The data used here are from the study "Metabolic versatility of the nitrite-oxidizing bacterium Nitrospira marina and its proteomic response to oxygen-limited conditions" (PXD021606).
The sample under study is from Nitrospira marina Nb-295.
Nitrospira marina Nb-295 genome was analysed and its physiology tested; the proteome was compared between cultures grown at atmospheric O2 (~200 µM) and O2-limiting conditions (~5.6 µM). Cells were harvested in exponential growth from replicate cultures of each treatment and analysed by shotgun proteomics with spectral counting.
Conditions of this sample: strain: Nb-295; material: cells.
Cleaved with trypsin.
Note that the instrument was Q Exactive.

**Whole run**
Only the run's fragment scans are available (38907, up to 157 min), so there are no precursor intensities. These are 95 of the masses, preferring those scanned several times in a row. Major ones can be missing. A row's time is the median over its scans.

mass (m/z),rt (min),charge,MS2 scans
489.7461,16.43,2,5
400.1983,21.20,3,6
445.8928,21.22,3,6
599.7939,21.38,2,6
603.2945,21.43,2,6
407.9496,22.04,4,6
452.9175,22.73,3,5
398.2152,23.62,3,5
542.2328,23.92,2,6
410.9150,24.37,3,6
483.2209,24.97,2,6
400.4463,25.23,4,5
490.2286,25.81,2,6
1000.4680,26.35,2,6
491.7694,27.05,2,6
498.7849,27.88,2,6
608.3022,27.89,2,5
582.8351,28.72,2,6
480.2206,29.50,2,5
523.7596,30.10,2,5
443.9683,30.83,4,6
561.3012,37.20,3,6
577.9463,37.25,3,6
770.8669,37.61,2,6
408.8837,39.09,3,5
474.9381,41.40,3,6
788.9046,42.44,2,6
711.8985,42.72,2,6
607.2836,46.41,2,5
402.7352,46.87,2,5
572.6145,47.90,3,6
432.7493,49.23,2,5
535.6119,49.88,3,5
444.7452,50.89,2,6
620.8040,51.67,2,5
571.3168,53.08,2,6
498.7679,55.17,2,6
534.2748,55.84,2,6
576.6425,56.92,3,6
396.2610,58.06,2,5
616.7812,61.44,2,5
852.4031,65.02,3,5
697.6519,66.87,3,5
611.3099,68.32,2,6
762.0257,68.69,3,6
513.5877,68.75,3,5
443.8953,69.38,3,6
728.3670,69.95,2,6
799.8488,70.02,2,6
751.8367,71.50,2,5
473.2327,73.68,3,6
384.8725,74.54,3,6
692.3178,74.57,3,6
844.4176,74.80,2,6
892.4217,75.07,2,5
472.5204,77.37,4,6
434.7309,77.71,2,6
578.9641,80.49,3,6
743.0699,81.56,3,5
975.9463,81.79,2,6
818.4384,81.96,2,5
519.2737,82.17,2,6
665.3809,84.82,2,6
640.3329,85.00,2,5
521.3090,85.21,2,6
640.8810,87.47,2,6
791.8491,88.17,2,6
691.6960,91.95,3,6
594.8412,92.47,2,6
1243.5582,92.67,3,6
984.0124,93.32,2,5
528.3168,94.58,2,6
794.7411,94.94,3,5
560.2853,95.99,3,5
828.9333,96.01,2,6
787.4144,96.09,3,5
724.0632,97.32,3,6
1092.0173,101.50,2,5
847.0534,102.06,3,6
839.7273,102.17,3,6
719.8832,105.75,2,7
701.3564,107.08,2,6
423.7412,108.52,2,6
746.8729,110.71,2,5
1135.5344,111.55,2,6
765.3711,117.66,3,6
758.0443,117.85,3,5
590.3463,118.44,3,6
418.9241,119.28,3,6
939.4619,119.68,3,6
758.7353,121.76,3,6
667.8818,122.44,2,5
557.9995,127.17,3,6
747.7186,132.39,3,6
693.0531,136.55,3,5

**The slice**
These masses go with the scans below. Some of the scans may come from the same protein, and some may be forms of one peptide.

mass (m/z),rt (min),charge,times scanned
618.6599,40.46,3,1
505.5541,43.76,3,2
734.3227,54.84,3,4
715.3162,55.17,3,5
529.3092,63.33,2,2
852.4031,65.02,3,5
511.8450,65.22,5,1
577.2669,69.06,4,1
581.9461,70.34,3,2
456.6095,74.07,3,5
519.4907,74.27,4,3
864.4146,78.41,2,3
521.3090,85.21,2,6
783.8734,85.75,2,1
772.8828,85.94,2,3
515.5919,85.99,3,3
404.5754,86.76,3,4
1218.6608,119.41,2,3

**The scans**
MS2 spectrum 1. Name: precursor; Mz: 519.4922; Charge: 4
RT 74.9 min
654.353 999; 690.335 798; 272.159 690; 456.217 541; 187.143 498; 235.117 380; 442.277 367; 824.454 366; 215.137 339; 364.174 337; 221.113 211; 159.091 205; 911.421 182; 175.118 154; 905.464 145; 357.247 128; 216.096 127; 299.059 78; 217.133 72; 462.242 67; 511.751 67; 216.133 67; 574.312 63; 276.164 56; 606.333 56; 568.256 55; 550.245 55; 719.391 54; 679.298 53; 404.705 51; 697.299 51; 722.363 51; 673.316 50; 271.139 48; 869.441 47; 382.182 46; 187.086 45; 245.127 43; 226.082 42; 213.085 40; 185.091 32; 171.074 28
Interpreted peaks: 175.118 y1 +R, 276.164 y2 +T, 462.242 y3 +W, 690.335 y5 +PM, 905.464 y7 +SK, 235.117 b2 +HP, 382.182 b3 +F, 568.256 b4 +W, 697.299 b5 +E, 673.316 y5-NH3, 364.174 b3-H2O, 550.245 b4-H2O, 679.298 b5-H2O, 159.091 Imm-W
Sequence: HPFWEETNESKPMWTR (prob. 99%)
Protein: Putative Nitrite oxidoreductase, alpha subunit (NITMOv2_4534, A0A0K2GIY8, Nitrospira moscoviensis)

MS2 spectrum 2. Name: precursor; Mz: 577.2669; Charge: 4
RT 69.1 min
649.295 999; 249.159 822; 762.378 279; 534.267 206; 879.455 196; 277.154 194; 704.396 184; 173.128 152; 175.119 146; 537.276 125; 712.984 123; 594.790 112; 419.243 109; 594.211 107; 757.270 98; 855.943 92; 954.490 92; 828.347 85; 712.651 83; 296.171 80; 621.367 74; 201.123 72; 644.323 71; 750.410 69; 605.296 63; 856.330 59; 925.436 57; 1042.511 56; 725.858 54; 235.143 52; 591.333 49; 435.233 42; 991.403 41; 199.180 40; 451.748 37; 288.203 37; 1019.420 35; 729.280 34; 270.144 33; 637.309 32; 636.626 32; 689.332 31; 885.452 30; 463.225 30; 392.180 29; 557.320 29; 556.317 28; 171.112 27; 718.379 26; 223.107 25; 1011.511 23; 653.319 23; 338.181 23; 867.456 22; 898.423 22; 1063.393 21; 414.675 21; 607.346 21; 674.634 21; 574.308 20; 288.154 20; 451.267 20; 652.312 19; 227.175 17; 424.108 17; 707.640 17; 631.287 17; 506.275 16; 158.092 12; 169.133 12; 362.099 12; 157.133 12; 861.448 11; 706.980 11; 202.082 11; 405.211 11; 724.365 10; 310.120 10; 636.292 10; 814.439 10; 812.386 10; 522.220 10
Interpreted peaks: none
Sequence: unassigned

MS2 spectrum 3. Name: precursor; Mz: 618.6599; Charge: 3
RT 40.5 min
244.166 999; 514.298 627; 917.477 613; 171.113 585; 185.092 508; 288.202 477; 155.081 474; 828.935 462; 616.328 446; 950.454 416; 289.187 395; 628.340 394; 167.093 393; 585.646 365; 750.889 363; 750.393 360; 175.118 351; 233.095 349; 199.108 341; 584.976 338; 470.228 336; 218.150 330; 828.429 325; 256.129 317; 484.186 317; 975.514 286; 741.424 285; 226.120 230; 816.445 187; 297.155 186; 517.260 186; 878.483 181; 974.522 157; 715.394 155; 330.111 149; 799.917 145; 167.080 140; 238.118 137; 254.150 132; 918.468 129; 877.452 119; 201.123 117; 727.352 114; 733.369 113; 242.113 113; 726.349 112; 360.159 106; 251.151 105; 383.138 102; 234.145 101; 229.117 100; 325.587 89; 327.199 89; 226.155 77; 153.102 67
Interpreted peaks: 218.150 y2 +AK, 289.187 y3 +A, 514.298 y5 +PQ, 628.340 y6 +N, 741.424 y7 +I, 878.483 y8 +H, 750.393 y13++, 799.917 y14++ +V, 828.429 y15++ +G, 584.976 y16+++ +P, 199.108 b2 +TP, 256.129 b3 +G, 201.123 y2-NH3, 238.118 b3-H2O, 171.113 a2, 254.150 int PGV, 297.155 int PQA, 750.889 y13++ isotope, 828.935 y15++ isotope
Sequence: TPGVGEH[Carbamidomethyl]QLHINPQAAK (prob. 55%); alternatively TPGVGE[Carbamidomethyl]HQLHINPQAAK (prob. 10%); alternatively TPGVGE[Carbamidomethyl]HQIHINPQAAK (prob. 10%); alternatively something else (prob. 25%)
Protein: Putative Nitrite oxidoreductase, alpha subunit (NITMOv2_4534, A0A0K2GIY8, Nitrospira moscoviensis), if the peptide is right

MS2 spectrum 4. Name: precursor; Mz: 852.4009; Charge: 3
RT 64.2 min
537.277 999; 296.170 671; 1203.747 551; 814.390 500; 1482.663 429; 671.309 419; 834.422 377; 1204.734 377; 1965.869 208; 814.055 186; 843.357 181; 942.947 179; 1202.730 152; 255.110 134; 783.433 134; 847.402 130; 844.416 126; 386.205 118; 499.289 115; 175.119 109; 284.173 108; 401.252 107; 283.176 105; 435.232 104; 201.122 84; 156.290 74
Interpreted peaks: 175.119 y1 +R, 435.232 y3 +PY, 296.170 y4++ +R, 537.277 y9++, 942.947 y16++, 814.055 y21+++, 671.309 b6, 843.357 b8 +GD, 255.110 b2-NH3, 814.390 y21+++ isotope
Sequence: DRGINDGDYVYVDGNPVDRPYR (prob. 90%)
Protein: Putative Nitrite oxidoreductase, alpha subunit (NITMOv2_4534, A0A0K2GIY8, Nitrospira moscoviensis)

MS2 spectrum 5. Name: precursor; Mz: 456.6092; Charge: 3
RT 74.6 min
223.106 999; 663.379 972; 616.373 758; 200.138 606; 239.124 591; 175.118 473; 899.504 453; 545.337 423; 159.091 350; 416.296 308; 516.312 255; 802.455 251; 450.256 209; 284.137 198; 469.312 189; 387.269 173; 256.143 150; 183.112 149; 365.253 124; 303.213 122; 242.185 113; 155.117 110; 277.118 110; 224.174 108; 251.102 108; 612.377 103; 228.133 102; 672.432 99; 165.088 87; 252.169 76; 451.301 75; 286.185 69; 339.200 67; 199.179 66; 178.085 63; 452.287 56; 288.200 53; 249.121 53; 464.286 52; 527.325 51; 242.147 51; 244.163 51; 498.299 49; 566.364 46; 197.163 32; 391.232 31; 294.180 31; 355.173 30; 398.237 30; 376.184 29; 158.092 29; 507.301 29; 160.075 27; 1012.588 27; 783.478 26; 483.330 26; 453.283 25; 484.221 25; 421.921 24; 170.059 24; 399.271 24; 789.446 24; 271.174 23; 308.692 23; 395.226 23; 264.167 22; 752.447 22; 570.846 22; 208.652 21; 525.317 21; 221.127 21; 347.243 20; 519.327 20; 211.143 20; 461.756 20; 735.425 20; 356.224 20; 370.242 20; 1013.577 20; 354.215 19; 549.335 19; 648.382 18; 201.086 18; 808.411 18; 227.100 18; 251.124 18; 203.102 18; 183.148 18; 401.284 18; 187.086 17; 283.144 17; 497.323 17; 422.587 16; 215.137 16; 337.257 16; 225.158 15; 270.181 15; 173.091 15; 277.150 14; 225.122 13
Interpreted peaks: 175.118 y1 +R, 303.213 y2 +K, 416.296 y3 +I, 208.652 y3++, 545.337 y4 +E, 616.373 y5 +A, 308.692 y5++, 802.455 y6 +W, 899.504 y7 +P, 450.256 y7++, 1012.588 y8 +L, 570.846 y9++ +K, 228.133 b2 +NI, 356.224 b3 +K, 469.312 b4 +L, 566.364 b5 +P, 752.447 b6 +W, 158.092 y1-NH3, 286.185 y2-NH3, 399.271 y3-NH3, 527.325 y4-H2O, 264.167 y4-H2O++, 339.200 b3-NH3, 451.301 b4-H2O, 452.287 b4-NH3, 549.335 b5-NH3, 200.138 a2, 173.091 int AE-CO, 183.148 int LP-CO, 201.086 int AE, 211.143 int LP, 242.185 int IK, 256.143 int PW-CO, 284.137 int PW, 355.173 int PWA, 525.317 int KLPW, 159.091 Imm-W
Sequence: NIKLPWAEIKR (prob. 99%)
Protein: a variant or close relative of Putative Nitrite oxidoreductase, alpha subunit (NITMOv2_4534, A0A0K2GIY8, Nitrospira moscoviensis)

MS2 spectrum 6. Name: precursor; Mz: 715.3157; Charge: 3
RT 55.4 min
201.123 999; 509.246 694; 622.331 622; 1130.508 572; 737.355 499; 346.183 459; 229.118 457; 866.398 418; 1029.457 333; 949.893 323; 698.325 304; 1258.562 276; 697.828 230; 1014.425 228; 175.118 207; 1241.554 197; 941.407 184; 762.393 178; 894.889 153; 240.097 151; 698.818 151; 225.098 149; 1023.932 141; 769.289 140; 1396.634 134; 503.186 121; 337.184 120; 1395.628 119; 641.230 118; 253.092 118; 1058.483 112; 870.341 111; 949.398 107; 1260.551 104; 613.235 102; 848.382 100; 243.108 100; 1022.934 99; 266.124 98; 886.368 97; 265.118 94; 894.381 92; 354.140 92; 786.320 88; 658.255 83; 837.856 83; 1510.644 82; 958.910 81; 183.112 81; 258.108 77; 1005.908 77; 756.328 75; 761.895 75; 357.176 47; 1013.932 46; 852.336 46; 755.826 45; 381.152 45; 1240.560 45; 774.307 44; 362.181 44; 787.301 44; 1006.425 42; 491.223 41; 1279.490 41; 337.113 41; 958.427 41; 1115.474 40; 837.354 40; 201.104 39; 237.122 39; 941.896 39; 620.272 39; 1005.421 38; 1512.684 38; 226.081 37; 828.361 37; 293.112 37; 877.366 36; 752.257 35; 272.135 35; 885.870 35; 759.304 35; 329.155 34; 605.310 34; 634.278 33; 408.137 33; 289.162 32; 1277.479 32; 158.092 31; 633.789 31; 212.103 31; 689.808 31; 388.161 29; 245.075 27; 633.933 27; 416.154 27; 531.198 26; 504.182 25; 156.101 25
Interpreted peaks: 175.118 y1 +R, 289.162 y2 +N, 346.183 y3 +G, 509.246 y4 +Y, 622.331 y5 +L, 737.355 y6 +D, 866.398 y7 +E, 1029.457 y8 +Y, 1130.508 y9 +T, 1258.562 y10 +Q, 1395.628 y11 +H, 698.325 y11++, 1510.644 y12 +D, 755.826 y12++, 837.354 y13++ +Y, 894.381 y14++ +N, 1022.934 y16++ +EQ, 229.118 b2 +VE, 357.176 b3 +Q, 634.278 b5 +NY, 886.368 b7 +DH, 1014.425 b8 +Q, 1115.474 b9 +T, 158.092 y1-NH3, 272.135 y2-NH3, 329.155 y3-NH3, 605.310 y5-NH3, 848.382 y7-H2O, 1240.560 y10-H2O, 1241.554 y10-NH3, 689.808 y11-NH3++, 828.361 y13-H2O++, 885.870 y14-NH3++, 949.398 y15-H2O++, 949.893 y15-NH3++, 1013.932 y16-H2O++, 201.123 a2, 225.098 int DH-CO, 237.122 int TY-CO, 240.097 int EQ-H2O, 243.108 int QN, 245.075 int ED, 253.092 int DH, 258.108 int EQ, 265.118 int TY, 266.124 int HQ, 293.112 int YE, 381.152 int DHQ, 408.137 int YED, 416.154 int YDH, 756.328 y12++ isotope, 894.889 y14++ isotope, 1396.634 y11 isotope
Sequence: VEQNYDHQTYEDLYGNR (prob. 99%)
Protein: Putative Nitrite oxidoreductase, alpha subunit (NITMOv2_4534, A0A0K2GIY8, Nitrospira moscoviensis)

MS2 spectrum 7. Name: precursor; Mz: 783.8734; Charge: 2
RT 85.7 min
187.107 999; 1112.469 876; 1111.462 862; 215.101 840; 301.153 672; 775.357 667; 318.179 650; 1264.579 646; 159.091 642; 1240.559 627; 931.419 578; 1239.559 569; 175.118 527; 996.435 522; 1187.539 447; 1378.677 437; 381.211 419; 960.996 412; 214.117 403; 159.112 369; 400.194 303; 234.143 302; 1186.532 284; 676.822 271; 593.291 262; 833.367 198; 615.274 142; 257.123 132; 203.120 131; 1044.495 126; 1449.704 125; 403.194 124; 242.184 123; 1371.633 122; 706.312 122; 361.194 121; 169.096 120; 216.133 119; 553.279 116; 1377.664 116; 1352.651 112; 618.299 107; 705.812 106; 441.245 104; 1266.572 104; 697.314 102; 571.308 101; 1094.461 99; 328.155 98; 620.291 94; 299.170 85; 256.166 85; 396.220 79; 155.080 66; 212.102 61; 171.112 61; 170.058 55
Interpreted peaks: 234.143 y2 +SK, 381.211 y3 +F, 593.291 y5 +PD, 1239.559 y10, 620.291 y10++, 1352.651 y11 +I, 676.822 y11++, 215.101 b2 +DV, 1186.532 b10, 216.133 y2-H2O, 187.107 a2, 775.357 parent-NH3++, 1240.559 y10 isotope
Sequence: DVIADYKFPDFSK and a sodium ion in place of a proton (+21.982 Da), position not fixed by the fragments (prob. 40%); alternatively something else (prob. 60%)
Protein: a variant or close relative of Putative Nitrite oxidoreductase, alpha subunit (NITMOv2_4534, A0A0K2GIY8, Nitrospira moscoviensis), if the peptide is right

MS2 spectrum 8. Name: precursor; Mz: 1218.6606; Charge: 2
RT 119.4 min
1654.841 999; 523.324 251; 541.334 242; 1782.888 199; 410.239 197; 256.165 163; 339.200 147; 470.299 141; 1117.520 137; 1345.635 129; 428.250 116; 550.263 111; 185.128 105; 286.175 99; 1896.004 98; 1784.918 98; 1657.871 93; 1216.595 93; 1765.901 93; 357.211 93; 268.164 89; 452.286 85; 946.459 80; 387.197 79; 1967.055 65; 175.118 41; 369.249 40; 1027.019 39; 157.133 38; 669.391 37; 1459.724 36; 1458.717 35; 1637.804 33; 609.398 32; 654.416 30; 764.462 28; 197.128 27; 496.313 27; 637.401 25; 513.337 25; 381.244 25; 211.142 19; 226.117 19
Interpreted peaks: 175.118 y1 +R, 387.197 y3 +PD, 550.263 y4 +Y, 946.459 y8, 1117.520 y10 +GN, 1216.595 y11 +V, 1458.717 y13 +VE[Methyl], 1654.841 y15 +PV, 1782.888 y16 +Q, 1896.004 y17 +L, 185.128 b2 +AL, 256.165 b3 +A, 369.249 b4 +L, 470.299 b5 +T, 541.334 b6 +A, 654.416 b7 +L, 1637.804 y15-NH3, 452.286 b5-H2O, 523.324 b6-H2O, 764.462 b8-H2O, 157.133 a2, 513.337 a6, 197.128 int PV, 211.142 int PL, 226.117 int QP, 268.164 int PLG, 286.175 int ALT, 339.200 int LQP, 357.211 int ALTA, 410.239 int ALQP, 1459.724 y13 isotope
Sequence: ALALTALQPVVE[Methyl]VGNPLGEYPDR (prob. 35%); alternatively something else (prob. 65%)
Protein: Putative Nitrite oxidoreductase, alpha subunit (NITMOv2_4534, A0A0K2GIY8, Nitrospira moscoviensis), if the peptide is right

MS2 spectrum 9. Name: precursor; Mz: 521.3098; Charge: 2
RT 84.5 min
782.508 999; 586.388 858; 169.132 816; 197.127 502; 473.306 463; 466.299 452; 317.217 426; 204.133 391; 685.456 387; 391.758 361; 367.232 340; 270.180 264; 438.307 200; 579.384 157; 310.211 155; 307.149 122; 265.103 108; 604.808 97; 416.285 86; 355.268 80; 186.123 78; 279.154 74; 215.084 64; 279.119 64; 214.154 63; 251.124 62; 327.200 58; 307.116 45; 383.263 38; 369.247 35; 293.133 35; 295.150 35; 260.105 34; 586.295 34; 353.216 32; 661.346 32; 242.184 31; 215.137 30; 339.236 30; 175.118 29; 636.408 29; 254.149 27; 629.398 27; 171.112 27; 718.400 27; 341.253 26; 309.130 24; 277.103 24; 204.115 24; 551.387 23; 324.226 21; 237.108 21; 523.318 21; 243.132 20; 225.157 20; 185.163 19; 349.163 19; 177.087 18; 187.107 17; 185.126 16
Interpreted peaks: 204.133 y2 +GK, 416.285 y4 +IV, 473.306 y5 +G, 586.388 y6 +L, 685.456 y7 +V, 782.508 y8 +P, 391.758 y8++, 260.105 b3 +AGM, 186.123 y2-H2O, 187.107 y2-NH3, 169.132 int PV-CO, 171.112 int LG, 197.127 int PV, 270.180 int VLG, 310.211 int PVL, 327.200 int GIVG, 367.232 int PVLG, 383.263 int VLGI, 579.384 int PVLGIV
Sequence: AGMPVLGIVGK (prob. 98%)
Protein: a variant or close relative of Putative Nitrite oxidoreductase, alpha subunit (NITMOv2_4534, A0A0K2GIY8, Nitrospira moscoviensis)

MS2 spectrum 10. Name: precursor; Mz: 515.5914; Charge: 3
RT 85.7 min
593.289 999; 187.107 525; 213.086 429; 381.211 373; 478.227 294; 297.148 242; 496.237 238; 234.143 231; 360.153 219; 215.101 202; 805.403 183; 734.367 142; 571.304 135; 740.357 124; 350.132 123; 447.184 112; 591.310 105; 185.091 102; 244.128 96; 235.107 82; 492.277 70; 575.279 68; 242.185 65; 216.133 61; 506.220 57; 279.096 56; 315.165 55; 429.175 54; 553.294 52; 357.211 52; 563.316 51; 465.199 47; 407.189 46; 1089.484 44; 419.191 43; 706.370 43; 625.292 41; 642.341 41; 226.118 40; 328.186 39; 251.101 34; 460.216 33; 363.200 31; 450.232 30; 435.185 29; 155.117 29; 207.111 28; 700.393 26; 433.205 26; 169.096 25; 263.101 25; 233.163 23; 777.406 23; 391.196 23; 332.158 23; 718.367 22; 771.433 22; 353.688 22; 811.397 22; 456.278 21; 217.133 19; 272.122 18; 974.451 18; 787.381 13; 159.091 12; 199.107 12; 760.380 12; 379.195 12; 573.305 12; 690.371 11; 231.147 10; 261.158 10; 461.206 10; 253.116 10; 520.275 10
Interpreted peaks: 234.143 y2 +SK, 381.211 y3 +F, 496.237 y4 +D, 593.289 y5 +P, 297.148 y5++, 740.357 y6 +F, 215.101 b2 +DV, 328.186 b3 +I, 805.403 b7, 216.133 y2-H2O, 363.200 y3-H2O, 478.227 y4-H2O, 575.279 y5-H2O, 187.107 a2, 777.406 a7, 185.091 int PD-CO, 207.111 int FS-CO, 213.086 int PD, 235.107 int FS, 251.101 int DY-CO, 263.101 int DF, 279.096 int DY, 350.132 int ADY, 360.153 int FPD, 407.189 int DYK, 447.184 int PDFS
Sequence: DVIADYKFPDFSK (prob. 98%)
Protein: a variant or close relative of Putative Nitrite oxidoreductase, alpha subunit (NITMOv2_4534, A0A0K2GIY8, Nitrospira moscoviensis)

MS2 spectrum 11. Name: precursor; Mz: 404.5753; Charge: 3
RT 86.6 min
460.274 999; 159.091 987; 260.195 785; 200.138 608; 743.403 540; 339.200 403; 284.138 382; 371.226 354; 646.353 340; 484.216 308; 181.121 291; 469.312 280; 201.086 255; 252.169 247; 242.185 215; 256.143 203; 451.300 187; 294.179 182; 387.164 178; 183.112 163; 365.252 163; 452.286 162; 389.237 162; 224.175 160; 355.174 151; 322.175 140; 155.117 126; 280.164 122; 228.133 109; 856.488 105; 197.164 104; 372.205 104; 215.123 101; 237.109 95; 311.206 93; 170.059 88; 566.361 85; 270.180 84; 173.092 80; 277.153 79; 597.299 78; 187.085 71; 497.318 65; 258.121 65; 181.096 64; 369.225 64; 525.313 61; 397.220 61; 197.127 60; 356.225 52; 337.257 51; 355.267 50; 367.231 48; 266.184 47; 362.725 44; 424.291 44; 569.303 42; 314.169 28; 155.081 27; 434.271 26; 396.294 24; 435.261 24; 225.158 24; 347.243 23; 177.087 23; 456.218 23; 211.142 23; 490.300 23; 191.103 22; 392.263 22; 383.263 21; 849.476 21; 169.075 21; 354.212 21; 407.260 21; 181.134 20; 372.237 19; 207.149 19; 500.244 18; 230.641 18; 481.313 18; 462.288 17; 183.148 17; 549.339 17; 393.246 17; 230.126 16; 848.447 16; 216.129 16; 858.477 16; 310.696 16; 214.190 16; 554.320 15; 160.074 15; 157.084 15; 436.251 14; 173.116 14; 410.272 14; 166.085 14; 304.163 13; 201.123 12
Relative to scan 5, the neutral mass is about 156.10 Da lighter. Recurring here: scan 5's b2, b3, b4 and b5. Moved by the same mass, divided by the ion's charge: scan 5's y3 to 260.195 (y2 here), y4 to 389.237 (y3 here), y5 to 460.274 (y4 here), y5++ to 230.641 (y4++ here), y6 to 646.353 (y5 here).
Interpreted peaks: 260.195 y2 +IK, 389.237 y3 +E, 460.274 y4 +A, 230.641 y4++, 646.353 y5 +W, 743.403 y6 +P, 372.205 y6++, 856.488 y7 +L, 549.339 y9++ +IK, 228.133 b2 +NI, 356.225 b3 +K, 469.312 b4 +L, 566.361 b5 +P, 242.185 y2-H2O, 371.226 y3-H2O, 339.200 b3-NH3, 451.300 b4-H2O, 452.286 b4-NH3, 200.138 a2, 173.092 int AE-CO, 183.148 int LP-CO, 201.086 int AE, 211.142 int LP, 230.126 int WA-CO, 256.143 int PW-CO, 258.121 int WA, 284.138 int PW, 314.169 int AEI, 355.174 int PWA, 355.267 int IKL, 387.164 int WAE, 397.220 int LPW, 484.216 int PWAE, 500.244 int WAEI, 525.313 int KLPW, 597.299 int PWAEI, 159.091 Imm-W
Sequence: NIKLPWAEIK (prob. 99%)
Protein: a variant or close relative of Putative Nitrite oxidoreductase, alpha subunit (NITMOv2_4534, A0A0K2GIY8, Nitrospira moscoviensis)

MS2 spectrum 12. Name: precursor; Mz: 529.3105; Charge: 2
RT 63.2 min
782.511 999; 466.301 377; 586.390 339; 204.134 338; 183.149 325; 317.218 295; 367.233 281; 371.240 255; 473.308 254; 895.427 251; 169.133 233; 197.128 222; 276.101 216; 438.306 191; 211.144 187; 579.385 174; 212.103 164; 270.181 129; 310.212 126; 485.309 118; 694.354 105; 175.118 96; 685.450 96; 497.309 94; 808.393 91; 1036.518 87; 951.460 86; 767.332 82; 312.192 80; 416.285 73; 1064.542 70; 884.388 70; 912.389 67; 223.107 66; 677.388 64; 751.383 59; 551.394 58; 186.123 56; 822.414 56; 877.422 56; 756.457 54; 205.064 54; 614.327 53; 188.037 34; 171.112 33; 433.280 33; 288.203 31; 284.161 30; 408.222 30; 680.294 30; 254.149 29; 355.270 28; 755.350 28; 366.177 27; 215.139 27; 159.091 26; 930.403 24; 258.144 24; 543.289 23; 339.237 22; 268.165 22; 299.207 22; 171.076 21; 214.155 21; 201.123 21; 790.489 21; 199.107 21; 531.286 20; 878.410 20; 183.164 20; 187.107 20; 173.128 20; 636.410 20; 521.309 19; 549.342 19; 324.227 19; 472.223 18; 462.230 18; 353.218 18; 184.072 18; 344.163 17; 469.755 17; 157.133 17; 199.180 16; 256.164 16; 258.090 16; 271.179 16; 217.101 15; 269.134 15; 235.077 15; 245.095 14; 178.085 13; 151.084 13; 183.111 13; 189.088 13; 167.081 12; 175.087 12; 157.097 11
Against scan 9, the neutral mass is about 16.00 Da heavier. Shared peaks include that scan's y2, y4, y5, y6, y7 and y8. Shifted by that mass: that scan's b3 to 276.101.
Interpreted peaks: 204.134 y2 +GK, 416.285 y4 +IV, 473.308 y5 +G, 586.390 y6 +L, 685.450 y7 +V, 782.511 y8 +P, 276.101 b3 +AGM[Oxidation], 472.223 b5 +PV, 186.123 y2-H2O, 187.107 y2-NH3, 212.103 b3-CH4SO, 258.090 b3-H2O, 408.222 b5-CH4SO, 521.309 b6-CH4SO, 497.309 parent-CH4SO++, 270.181 int VLG, 310.212 int PVL, 344.163 int M[Oxidation]PV, 367.233 int PVLG, 579.385 int PVLGIV
Sequence: AGM[Oxidation]PVLGIVGK (prob. 95%)
Protein: a variant or close relative of Putative Nitrite oxidoreductase, alpha subunit (NITMOv2_4534, A0A0K2GIY8, Nitrospira moscoviensis)

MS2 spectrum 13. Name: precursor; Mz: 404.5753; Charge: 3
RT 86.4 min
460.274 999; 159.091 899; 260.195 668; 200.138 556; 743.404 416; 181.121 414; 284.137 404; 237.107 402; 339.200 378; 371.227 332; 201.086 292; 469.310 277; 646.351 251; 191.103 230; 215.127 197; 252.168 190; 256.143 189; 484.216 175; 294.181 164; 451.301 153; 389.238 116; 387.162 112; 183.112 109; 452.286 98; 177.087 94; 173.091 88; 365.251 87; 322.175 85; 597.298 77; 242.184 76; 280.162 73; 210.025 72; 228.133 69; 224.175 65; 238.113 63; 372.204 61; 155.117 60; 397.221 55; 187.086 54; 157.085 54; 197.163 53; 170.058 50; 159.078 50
Same precursor as scan 11 and at about the same time. Shared peaks include scan 11's b2, b4, y2, y3, y4, y5, y6 and y6++.
Interpreted peaks: 260.195 y2 +IK, 389.238 y3 +E, 460.274 y4 +A, 646.351 y5 +W, 743.404 y6 +P, 372.204 y6++, 228.133 b2 +NI, 469.310 b4 +KL, 242.184 y2-H2O, 371.227 y3-H2O, 339.200 b3-NH3, 451.301 b4-H2O, 452.286 b4-NH3, 200.138 a2, 173.091 int AE-CO, 201.086 int AE, 256.143 int PW-CO, 284.137 int PW, 387.162 int WAE, 397.221 int LPW, 484.216 int PWAE, 597.298 int PWAEI, 159.091 Imm-W
Sequence: NIKLPWAEIK (prob. 99%)
Protein: a variant or close relative of Putative Nitrite oxidoreductase, alpha subunit (NITMOv2_4534, A0A0K2GIY8, Nitrospira moscoviensis)

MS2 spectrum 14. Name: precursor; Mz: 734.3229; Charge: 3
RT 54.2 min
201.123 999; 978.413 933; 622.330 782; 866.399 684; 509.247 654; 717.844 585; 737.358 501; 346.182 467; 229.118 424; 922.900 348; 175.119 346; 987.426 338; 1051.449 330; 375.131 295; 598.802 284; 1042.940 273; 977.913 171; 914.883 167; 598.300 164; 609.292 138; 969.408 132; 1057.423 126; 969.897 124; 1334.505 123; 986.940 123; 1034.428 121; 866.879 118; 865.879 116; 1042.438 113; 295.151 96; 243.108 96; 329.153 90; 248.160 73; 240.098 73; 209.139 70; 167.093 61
Against scan 6, this peptide measures about 57.02 Da heavier. The peaks in common include that scan's b2, y1, y3, y4, y5, y6 and y7. Moved by the same mass, divided by the ion's charge: scan 6's y13++ to 865.879, y14++ to 922.900, y16++ to 1051.449.
Interpreted peaks: 175.119 y1 +R, 346.182 y3 +GN, 509.247 y4 +Y, 622.330 y5 +L, 737.358 y6 +D, 866.399 y7 +E, 865.879 y13++, 922.900 y14++ +N, 986.940 y15++ +Q, 1051.449 y16++ +E, 229.118 b2 +VE, 329.153 y3-NH3, 977.913 y15-H2O++, 978.413 y15-NH3++, 1042.438 y16-H2O++, 1042.940 y16-NH3++, 201.123 a2, 243.108 int QN
Sequence: VEQNYDH[Carbamidomethyl]QTYEDLYGNR (prob. 60%); alternatively VEQNYD[Carbamidomethyl]HQTYEDLYGNR (prob. 10%); alternatively something else (prob. 30%)
Protein: Putative Nitrite oxidoreductase, alpha subunit (NITMOv2_4534, A0A0K2GIY8, Nitrospira moscoviensis), if the peptide is right

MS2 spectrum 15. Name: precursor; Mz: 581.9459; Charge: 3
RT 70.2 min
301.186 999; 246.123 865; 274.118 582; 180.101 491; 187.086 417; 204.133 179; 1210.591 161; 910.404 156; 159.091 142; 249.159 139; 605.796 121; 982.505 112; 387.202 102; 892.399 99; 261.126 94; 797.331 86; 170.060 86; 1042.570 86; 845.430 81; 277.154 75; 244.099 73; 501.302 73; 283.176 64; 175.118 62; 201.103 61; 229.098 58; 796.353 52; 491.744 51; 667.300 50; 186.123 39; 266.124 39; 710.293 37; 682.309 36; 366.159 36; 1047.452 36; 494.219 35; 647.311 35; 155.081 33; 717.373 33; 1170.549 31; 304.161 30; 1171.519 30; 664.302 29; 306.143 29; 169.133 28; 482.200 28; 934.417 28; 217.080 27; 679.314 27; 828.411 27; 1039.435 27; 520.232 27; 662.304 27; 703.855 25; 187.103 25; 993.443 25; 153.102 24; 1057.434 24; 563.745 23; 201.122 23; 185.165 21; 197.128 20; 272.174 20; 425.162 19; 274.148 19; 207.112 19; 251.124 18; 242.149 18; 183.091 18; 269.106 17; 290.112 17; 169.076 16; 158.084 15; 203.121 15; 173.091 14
Interpreted peaks: 204.133 y2 +GK, 301.186 y3 +P, 501.302 y5 +SL, 717.373 y7 +TD, 845.430 y8 +Q, 1210.591 y11 +PMH, 605.796 y11++, 679.314 y12++ +M[Oxidation], 274.118 b2 +SW, 387.202 b3 +L, 186.123 y2-H2O, 283.176 y3-H2O, 242.149 y5-H2O++, 828.411 y8-NH3, 647.311 y12-CH4SO++, 246.123 a2, 155.081 int PG, 201.103 int PM-CO, 201.122 int SL, 217.080 int TD, 229.098 int PM, 261.126 int LM[Oxidation], 266.124 int HQ, 269.106 int MH, 366.159 int PMH, 482.200 int HQTD, 494.219 int PMHQ, 710.293 int PMHQTD, 159.091 Imm-W
Sequence: SWLM[Oxidation]PMHQTDSLPGK (prob. 99%)
Protein: a variant or close relative of Putative Nitrite oxidoreductase, alpha subunit (NITMOv2_4534, A0A0K2GIY8, Nitrospira moscoviensis)

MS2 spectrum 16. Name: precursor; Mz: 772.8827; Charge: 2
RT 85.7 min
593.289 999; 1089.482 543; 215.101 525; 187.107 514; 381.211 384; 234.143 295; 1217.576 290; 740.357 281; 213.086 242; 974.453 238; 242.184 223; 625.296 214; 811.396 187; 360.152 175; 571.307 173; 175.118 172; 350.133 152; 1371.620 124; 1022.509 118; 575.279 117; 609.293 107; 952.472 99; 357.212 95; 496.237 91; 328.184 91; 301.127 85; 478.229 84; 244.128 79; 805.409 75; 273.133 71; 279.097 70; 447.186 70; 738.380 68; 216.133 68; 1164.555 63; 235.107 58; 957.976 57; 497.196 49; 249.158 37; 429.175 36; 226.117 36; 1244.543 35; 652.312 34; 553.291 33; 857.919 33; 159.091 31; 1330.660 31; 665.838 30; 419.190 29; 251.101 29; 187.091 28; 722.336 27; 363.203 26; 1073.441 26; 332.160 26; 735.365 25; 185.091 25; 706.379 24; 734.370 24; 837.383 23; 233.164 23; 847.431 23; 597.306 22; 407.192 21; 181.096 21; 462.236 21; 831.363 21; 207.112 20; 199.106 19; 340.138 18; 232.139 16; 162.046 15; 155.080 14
The same neutral mass as scan 10, at another charge and at about the same time. Shared peaks include scan 10's b2, b3, b7, y2, y3, y4, y5 and y6.
Interpreted peaks: 234.143 y2 +SK, 381.211 y3 +F, 496.237 y4 +D, 593.289 y5 +P, 740.357 y6 +F, 1217.576 y10, 609.293 y10++, 1330.660 y11 +I, 665.838 y11++, 215.101 b2 +DV, 328.184 b3 +I, 805.409 b7, 952.472 b8 +F, 1164.555 b10 +PD, 216.133 y2-H2O, 363.203 y3-H2O, 478.229 y4-H2O, 575.279 y5-H2O, 187.107 a2, 185.091 int PD-CO, 207.112 int FS-CO, 213.086 int PD, 235.107 int FS, 251.101 int DY-CO, 279.097 int DY, 350.133 int ADY, 360.152 int FPD, 407.192 int DYK, 447.186 int PDFS
Sequence: DVIADYKFPDFSK (prob. 99%)
Protein: a variant or close relative of Putative Nitrite oxidoreductase, alpha subunit (NITMOv2_4534, A0A0K2GIY8, Nitrospira moscoviensis)

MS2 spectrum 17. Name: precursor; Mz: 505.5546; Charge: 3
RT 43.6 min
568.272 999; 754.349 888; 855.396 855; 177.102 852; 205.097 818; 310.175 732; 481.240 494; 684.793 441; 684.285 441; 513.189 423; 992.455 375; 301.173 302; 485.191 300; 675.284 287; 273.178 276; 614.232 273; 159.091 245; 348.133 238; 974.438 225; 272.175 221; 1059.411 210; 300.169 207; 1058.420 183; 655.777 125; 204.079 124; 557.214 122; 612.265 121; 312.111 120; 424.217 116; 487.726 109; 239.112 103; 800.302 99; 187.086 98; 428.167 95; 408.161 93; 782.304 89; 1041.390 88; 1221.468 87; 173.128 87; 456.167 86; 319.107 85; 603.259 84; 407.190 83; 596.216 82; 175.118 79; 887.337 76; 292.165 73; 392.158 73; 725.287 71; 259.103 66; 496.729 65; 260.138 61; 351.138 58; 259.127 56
Interpreted peaks: 310.175 y2 +YK, 424.217 y3 +N, 481.240 y4 +G, 568.272 y5 +S, 754.349 y6 +W, 855.396 y7 +T, 992.455 y8 +H, 496.729 y8++, 655.777 y11++ +TGC[Carbamidomethyl], 684.285 y12++ +G, 205.097 b2 +FG, 292.165 y2-H2O, 407.190 y3-NH3, 974.438 y8-H2O, 487.726 y8-H2O++, 675.284 y12-H2O++, 187.086 b2-H2O, 177.102 a2, 239.112 int HT, 259.103 int SGN, 319.107 int TGC[Carbamidomethyl], 456.167 int TGC[Carbamidomethyl]H, 159.091 Imm-W, 684.793 y12++ isotope
Sequence: FGTGC[Carbamidomethyl]HTWSGNYK (prob. 99%)
Protein: a variant or close relative of Putative Nitrite oxidoreductase, alpha subunit (NITMOv2_4534, A0A0K2GIY8, Nitrospira moscoviensis)

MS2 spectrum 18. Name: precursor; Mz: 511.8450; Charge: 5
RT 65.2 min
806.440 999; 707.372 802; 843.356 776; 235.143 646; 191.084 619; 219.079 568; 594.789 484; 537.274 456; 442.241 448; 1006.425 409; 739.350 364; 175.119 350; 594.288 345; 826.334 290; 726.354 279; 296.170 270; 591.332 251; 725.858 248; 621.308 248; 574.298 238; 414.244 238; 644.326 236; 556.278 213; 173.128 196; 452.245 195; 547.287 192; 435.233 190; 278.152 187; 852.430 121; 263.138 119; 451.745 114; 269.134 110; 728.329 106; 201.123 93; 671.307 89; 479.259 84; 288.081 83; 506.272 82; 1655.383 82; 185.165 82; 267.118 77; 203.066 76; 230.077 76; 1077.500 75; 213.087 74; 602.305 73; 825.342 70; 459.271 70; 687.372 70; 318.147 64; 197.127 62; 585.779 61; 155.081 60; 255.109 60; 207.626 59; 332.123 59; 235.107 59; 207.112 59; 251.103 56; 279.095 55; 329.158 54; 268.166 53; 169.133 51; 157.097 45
Same neutral mass as scan 4, at another charge. Shared peaks include scan 4's b6, b8, y1, y3, y4++ and y9++.
Interpreted peaks: 175.119 y1 +R, 435.233 y3 +PY, 591.332 y4 +R, 296.170 y4++, 451.745 y7++ +PVD, 537.274 y9++ +GN, 594.789 y10++ +D, 644.326 y11++ +V, 725.858 y12++ +Y, 329.158 b3 +DRG, 442.241 b4 +I, 556.278 b5 +N, 671.307 b6 +D, 728.329 b7 +G, 843.356 b8 +D, 1006.425 b9 +Y, 585.779 y10-H2O++, 255.109 b2-NH3, 825.342 b8-H2O, 826.334 b8-NH3, 414.244 a4, 288.081 int DGD, 726.354 y12++ isotope
Sequence: DRGINDGDYVYVDGNPVDRPYR (prob. 99%)
Protein: Putative Nitrite oxidoreductase, alpha subunit (NITMOv2_4534, A0A0K2GIY8, Nitrospira moscoviensis)

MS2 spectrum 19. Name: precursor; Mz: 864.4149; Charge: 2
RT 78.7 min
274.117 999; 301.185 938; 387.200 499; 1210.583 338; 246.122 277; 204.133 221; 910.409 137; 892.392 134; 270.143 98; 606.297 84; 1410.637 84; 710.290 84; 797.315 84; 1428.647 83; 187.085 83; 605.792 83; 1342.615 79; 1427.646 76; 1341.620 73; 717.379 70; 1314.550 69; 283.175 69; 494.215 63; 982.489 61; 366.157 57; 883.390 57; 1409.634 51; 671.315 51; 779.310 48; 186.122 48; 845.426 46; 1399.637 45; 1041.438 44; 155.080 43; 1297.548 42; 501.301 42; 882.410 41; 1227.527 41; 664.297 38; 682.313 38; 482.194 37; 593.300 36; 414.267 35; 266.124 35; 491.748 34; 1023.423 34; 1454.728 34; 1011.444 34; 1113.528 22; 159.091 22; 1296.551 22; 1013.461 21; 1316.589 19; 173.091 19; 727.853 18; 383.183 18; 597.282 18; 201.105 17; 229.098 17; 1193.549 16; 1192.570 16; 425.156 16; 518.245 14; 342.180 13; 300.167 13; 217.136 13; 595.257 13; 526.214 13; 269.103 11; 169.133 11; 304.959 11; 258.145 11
Relative to scan 15, this peptide measures about 16.00 Da lighter. Shared peaks include scan 15's b3, y2, y3, y5, y7, y8, y11 and y11++. Moved by the same mass, divided by the ion's charge: that scan's y12++ to 671.315.
Interpreted peaks: 204.133 y2 +GK, 301.185 y3 +P, 414.267 y4 +L, 501.301 y5 +S, 717.379 y7 +TD, 845.426 y8 +Q, 982.489 y9 +H, 491.748 y9++, 1113.528 y10 +M, 1210.583 y11 +P, 605.792 y11++, 1341.620 y12 +M, 671.315 y12++, 727.853 y13++ +L, 274.117 b2 +SW, 387.200 b3 +L, 518.245 b4 +M, 883.390 b7 +PMH, 1011.444 b8 +Q, 1227.527 b10 +TD, 1314.550 b11 +S, 1427.646 b12 +L, 186.122 y2-H2O, 283.175 y3-H2O, 1192.570 y11-H2O, 1193.549 y11-NH3, 597.282 b5-H2O, 1296.551 b11-H2O, 1409.634 b12-H2O, 246.122 a2, 1399.637 a12, 155.080 int PG, 201.105 int MP-CO, 229.098 int MP, 266.124 int HQ, 269.103 int MH, 300.167 int WL, 342.180 int LMP, 366.157 int PMH, 482.194 int HQTD, 494.215 int PMHQ, 710.290 int PMHQTD, 159.091 Imm-W, 606.297 y11++ isotope, 1342.615 y12 isotope, 1410.637 b12-H2O isotope, 1428.647 b12 isotope
Sequence: SWLMPMHQTDSLPGK (prob. 99%)
Protein: a variant or close relative of Putative Nitrite oxidoreductase, alpha subunit (NITMOv2_4534, A0A0K2GIY8, Nitrospira moscoviensis)

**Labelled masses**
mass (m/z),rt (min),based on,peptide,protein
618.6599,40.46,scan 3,TPGVGEH[Carbamidomethyl]QLHINPQAAK (uncertain),"Putative Nitrite oxidoreductase, alpha subunit (A0A0K2GIY8), if the peptide is right"
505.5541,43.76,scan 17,FGTGC[Carbamidomethyl]HTWSGNYK,"a variant or close relative of Putative Nitrite oxidoreductase, alpha subunit (A0A0K2GIY8)"
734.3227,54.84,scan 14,VEQNYDH[Carbamidomethyl]QTYEDLYGNR (uncertain),"Putative Nitrite oxidoreductase, alpha subunit (A0A0K2GIY8), if the peptide is right"
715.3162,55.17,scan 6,VEQNYDHQTYEDLYGNR,"Putative Nitrite oxidoreductase, alpha subunit (A0A0K2GIY8)"
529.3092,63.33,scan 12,AGM[Oxidation]PVLGIVGK,"a variant or close relative of Putative Nitrite oxidoreductase, alpha subunit (A0A0K2GIY8)"
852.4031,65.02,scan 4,DRGINDGDYVYVDGNPVDRPYR,"Putative Nitrite oxidoreductase, alpha subunit (A0A0K2GIY8)"
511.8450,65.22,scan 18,DRGINDGDYVYVDGNPVDRPYR,"Putative Nitrite oxidoreductase, alpha subunit (A0A0K2GIY8)"
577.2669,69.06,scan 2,not assigned,-
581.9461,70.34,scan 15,SWLM[Oxidation]PMHQTDSLPGK,"a variant or close relative of Putative Nitrite oxidoreductase, alpha subunit (A0A0K2GIY8)"
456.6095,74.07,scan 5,NIKLPWAEIKR,"a variant or close relative of Putative Nitrite oxidoreductase, alpha subunit (A0A0K2GIY8)"
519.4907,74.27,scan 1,HPFWEETNESKPMWTR,"Putative Nitrite oxidoreductase, alpha subunit (A0A0K2GIY8)"
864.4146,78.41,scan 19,SWLMPMHQTDSLPGK,"a variant or close relative of Putative Nitrite oxidoreductase, alpha subunit (A0A0K2GIY8)"
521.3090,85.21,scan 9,AGMPVLGIVGK,"a variant or close relative of Putative Nitrite oxidoreductase, alpha subunit (A0A0K2GIY8)"
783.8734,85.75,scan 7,DVIADYKFPDFSK with a sodium ion in place of a proton (+21.982 Da); the site is not settled (only a guess),"a variant or close relative of Putative Nitrite oxidoreductase, alpha subunit (A0A0K2GIY8), if the peptide is right"
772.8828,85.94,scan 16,DVIADYKFPDFSK,"a variant or close relative of Putative Nitrite oxidoreductase, alpha subunit (A0A0K2GIY8)"
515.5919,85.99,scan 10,DVIADYKFPDFSK,"a variant or close relative of Putative Nitrite oxidoreductase, alpha subunit (A0A0K2GIY8)"
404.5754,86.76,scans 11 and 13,NIKLPWAEIK,"a variant or close relative of Putative Nitrite oxidoreductase, alpha subunit (A0A0K2GIY8)"
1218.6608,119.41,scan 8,ALALTALQPVVE[Methyl]VGNPLGEYPDR (only a guess),"Putative Nitrite oxidoreductase, alpha subunit (A0A0K2GIY8), if the peptide is right"

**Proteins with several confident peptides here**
- Scans 1, 4, 5, 6, 9, 10, 11, 12, 13, 15, 16, 17, 18 and 19: 9 peptides of Putative Nitrite oxidoreductase, alpha subunit (NITMOv2_4534, A0A0K2GIY8, Nitrospira moscoviensis) or of its close relatives. Scans 3, 7, 8 and 14 may belong here too.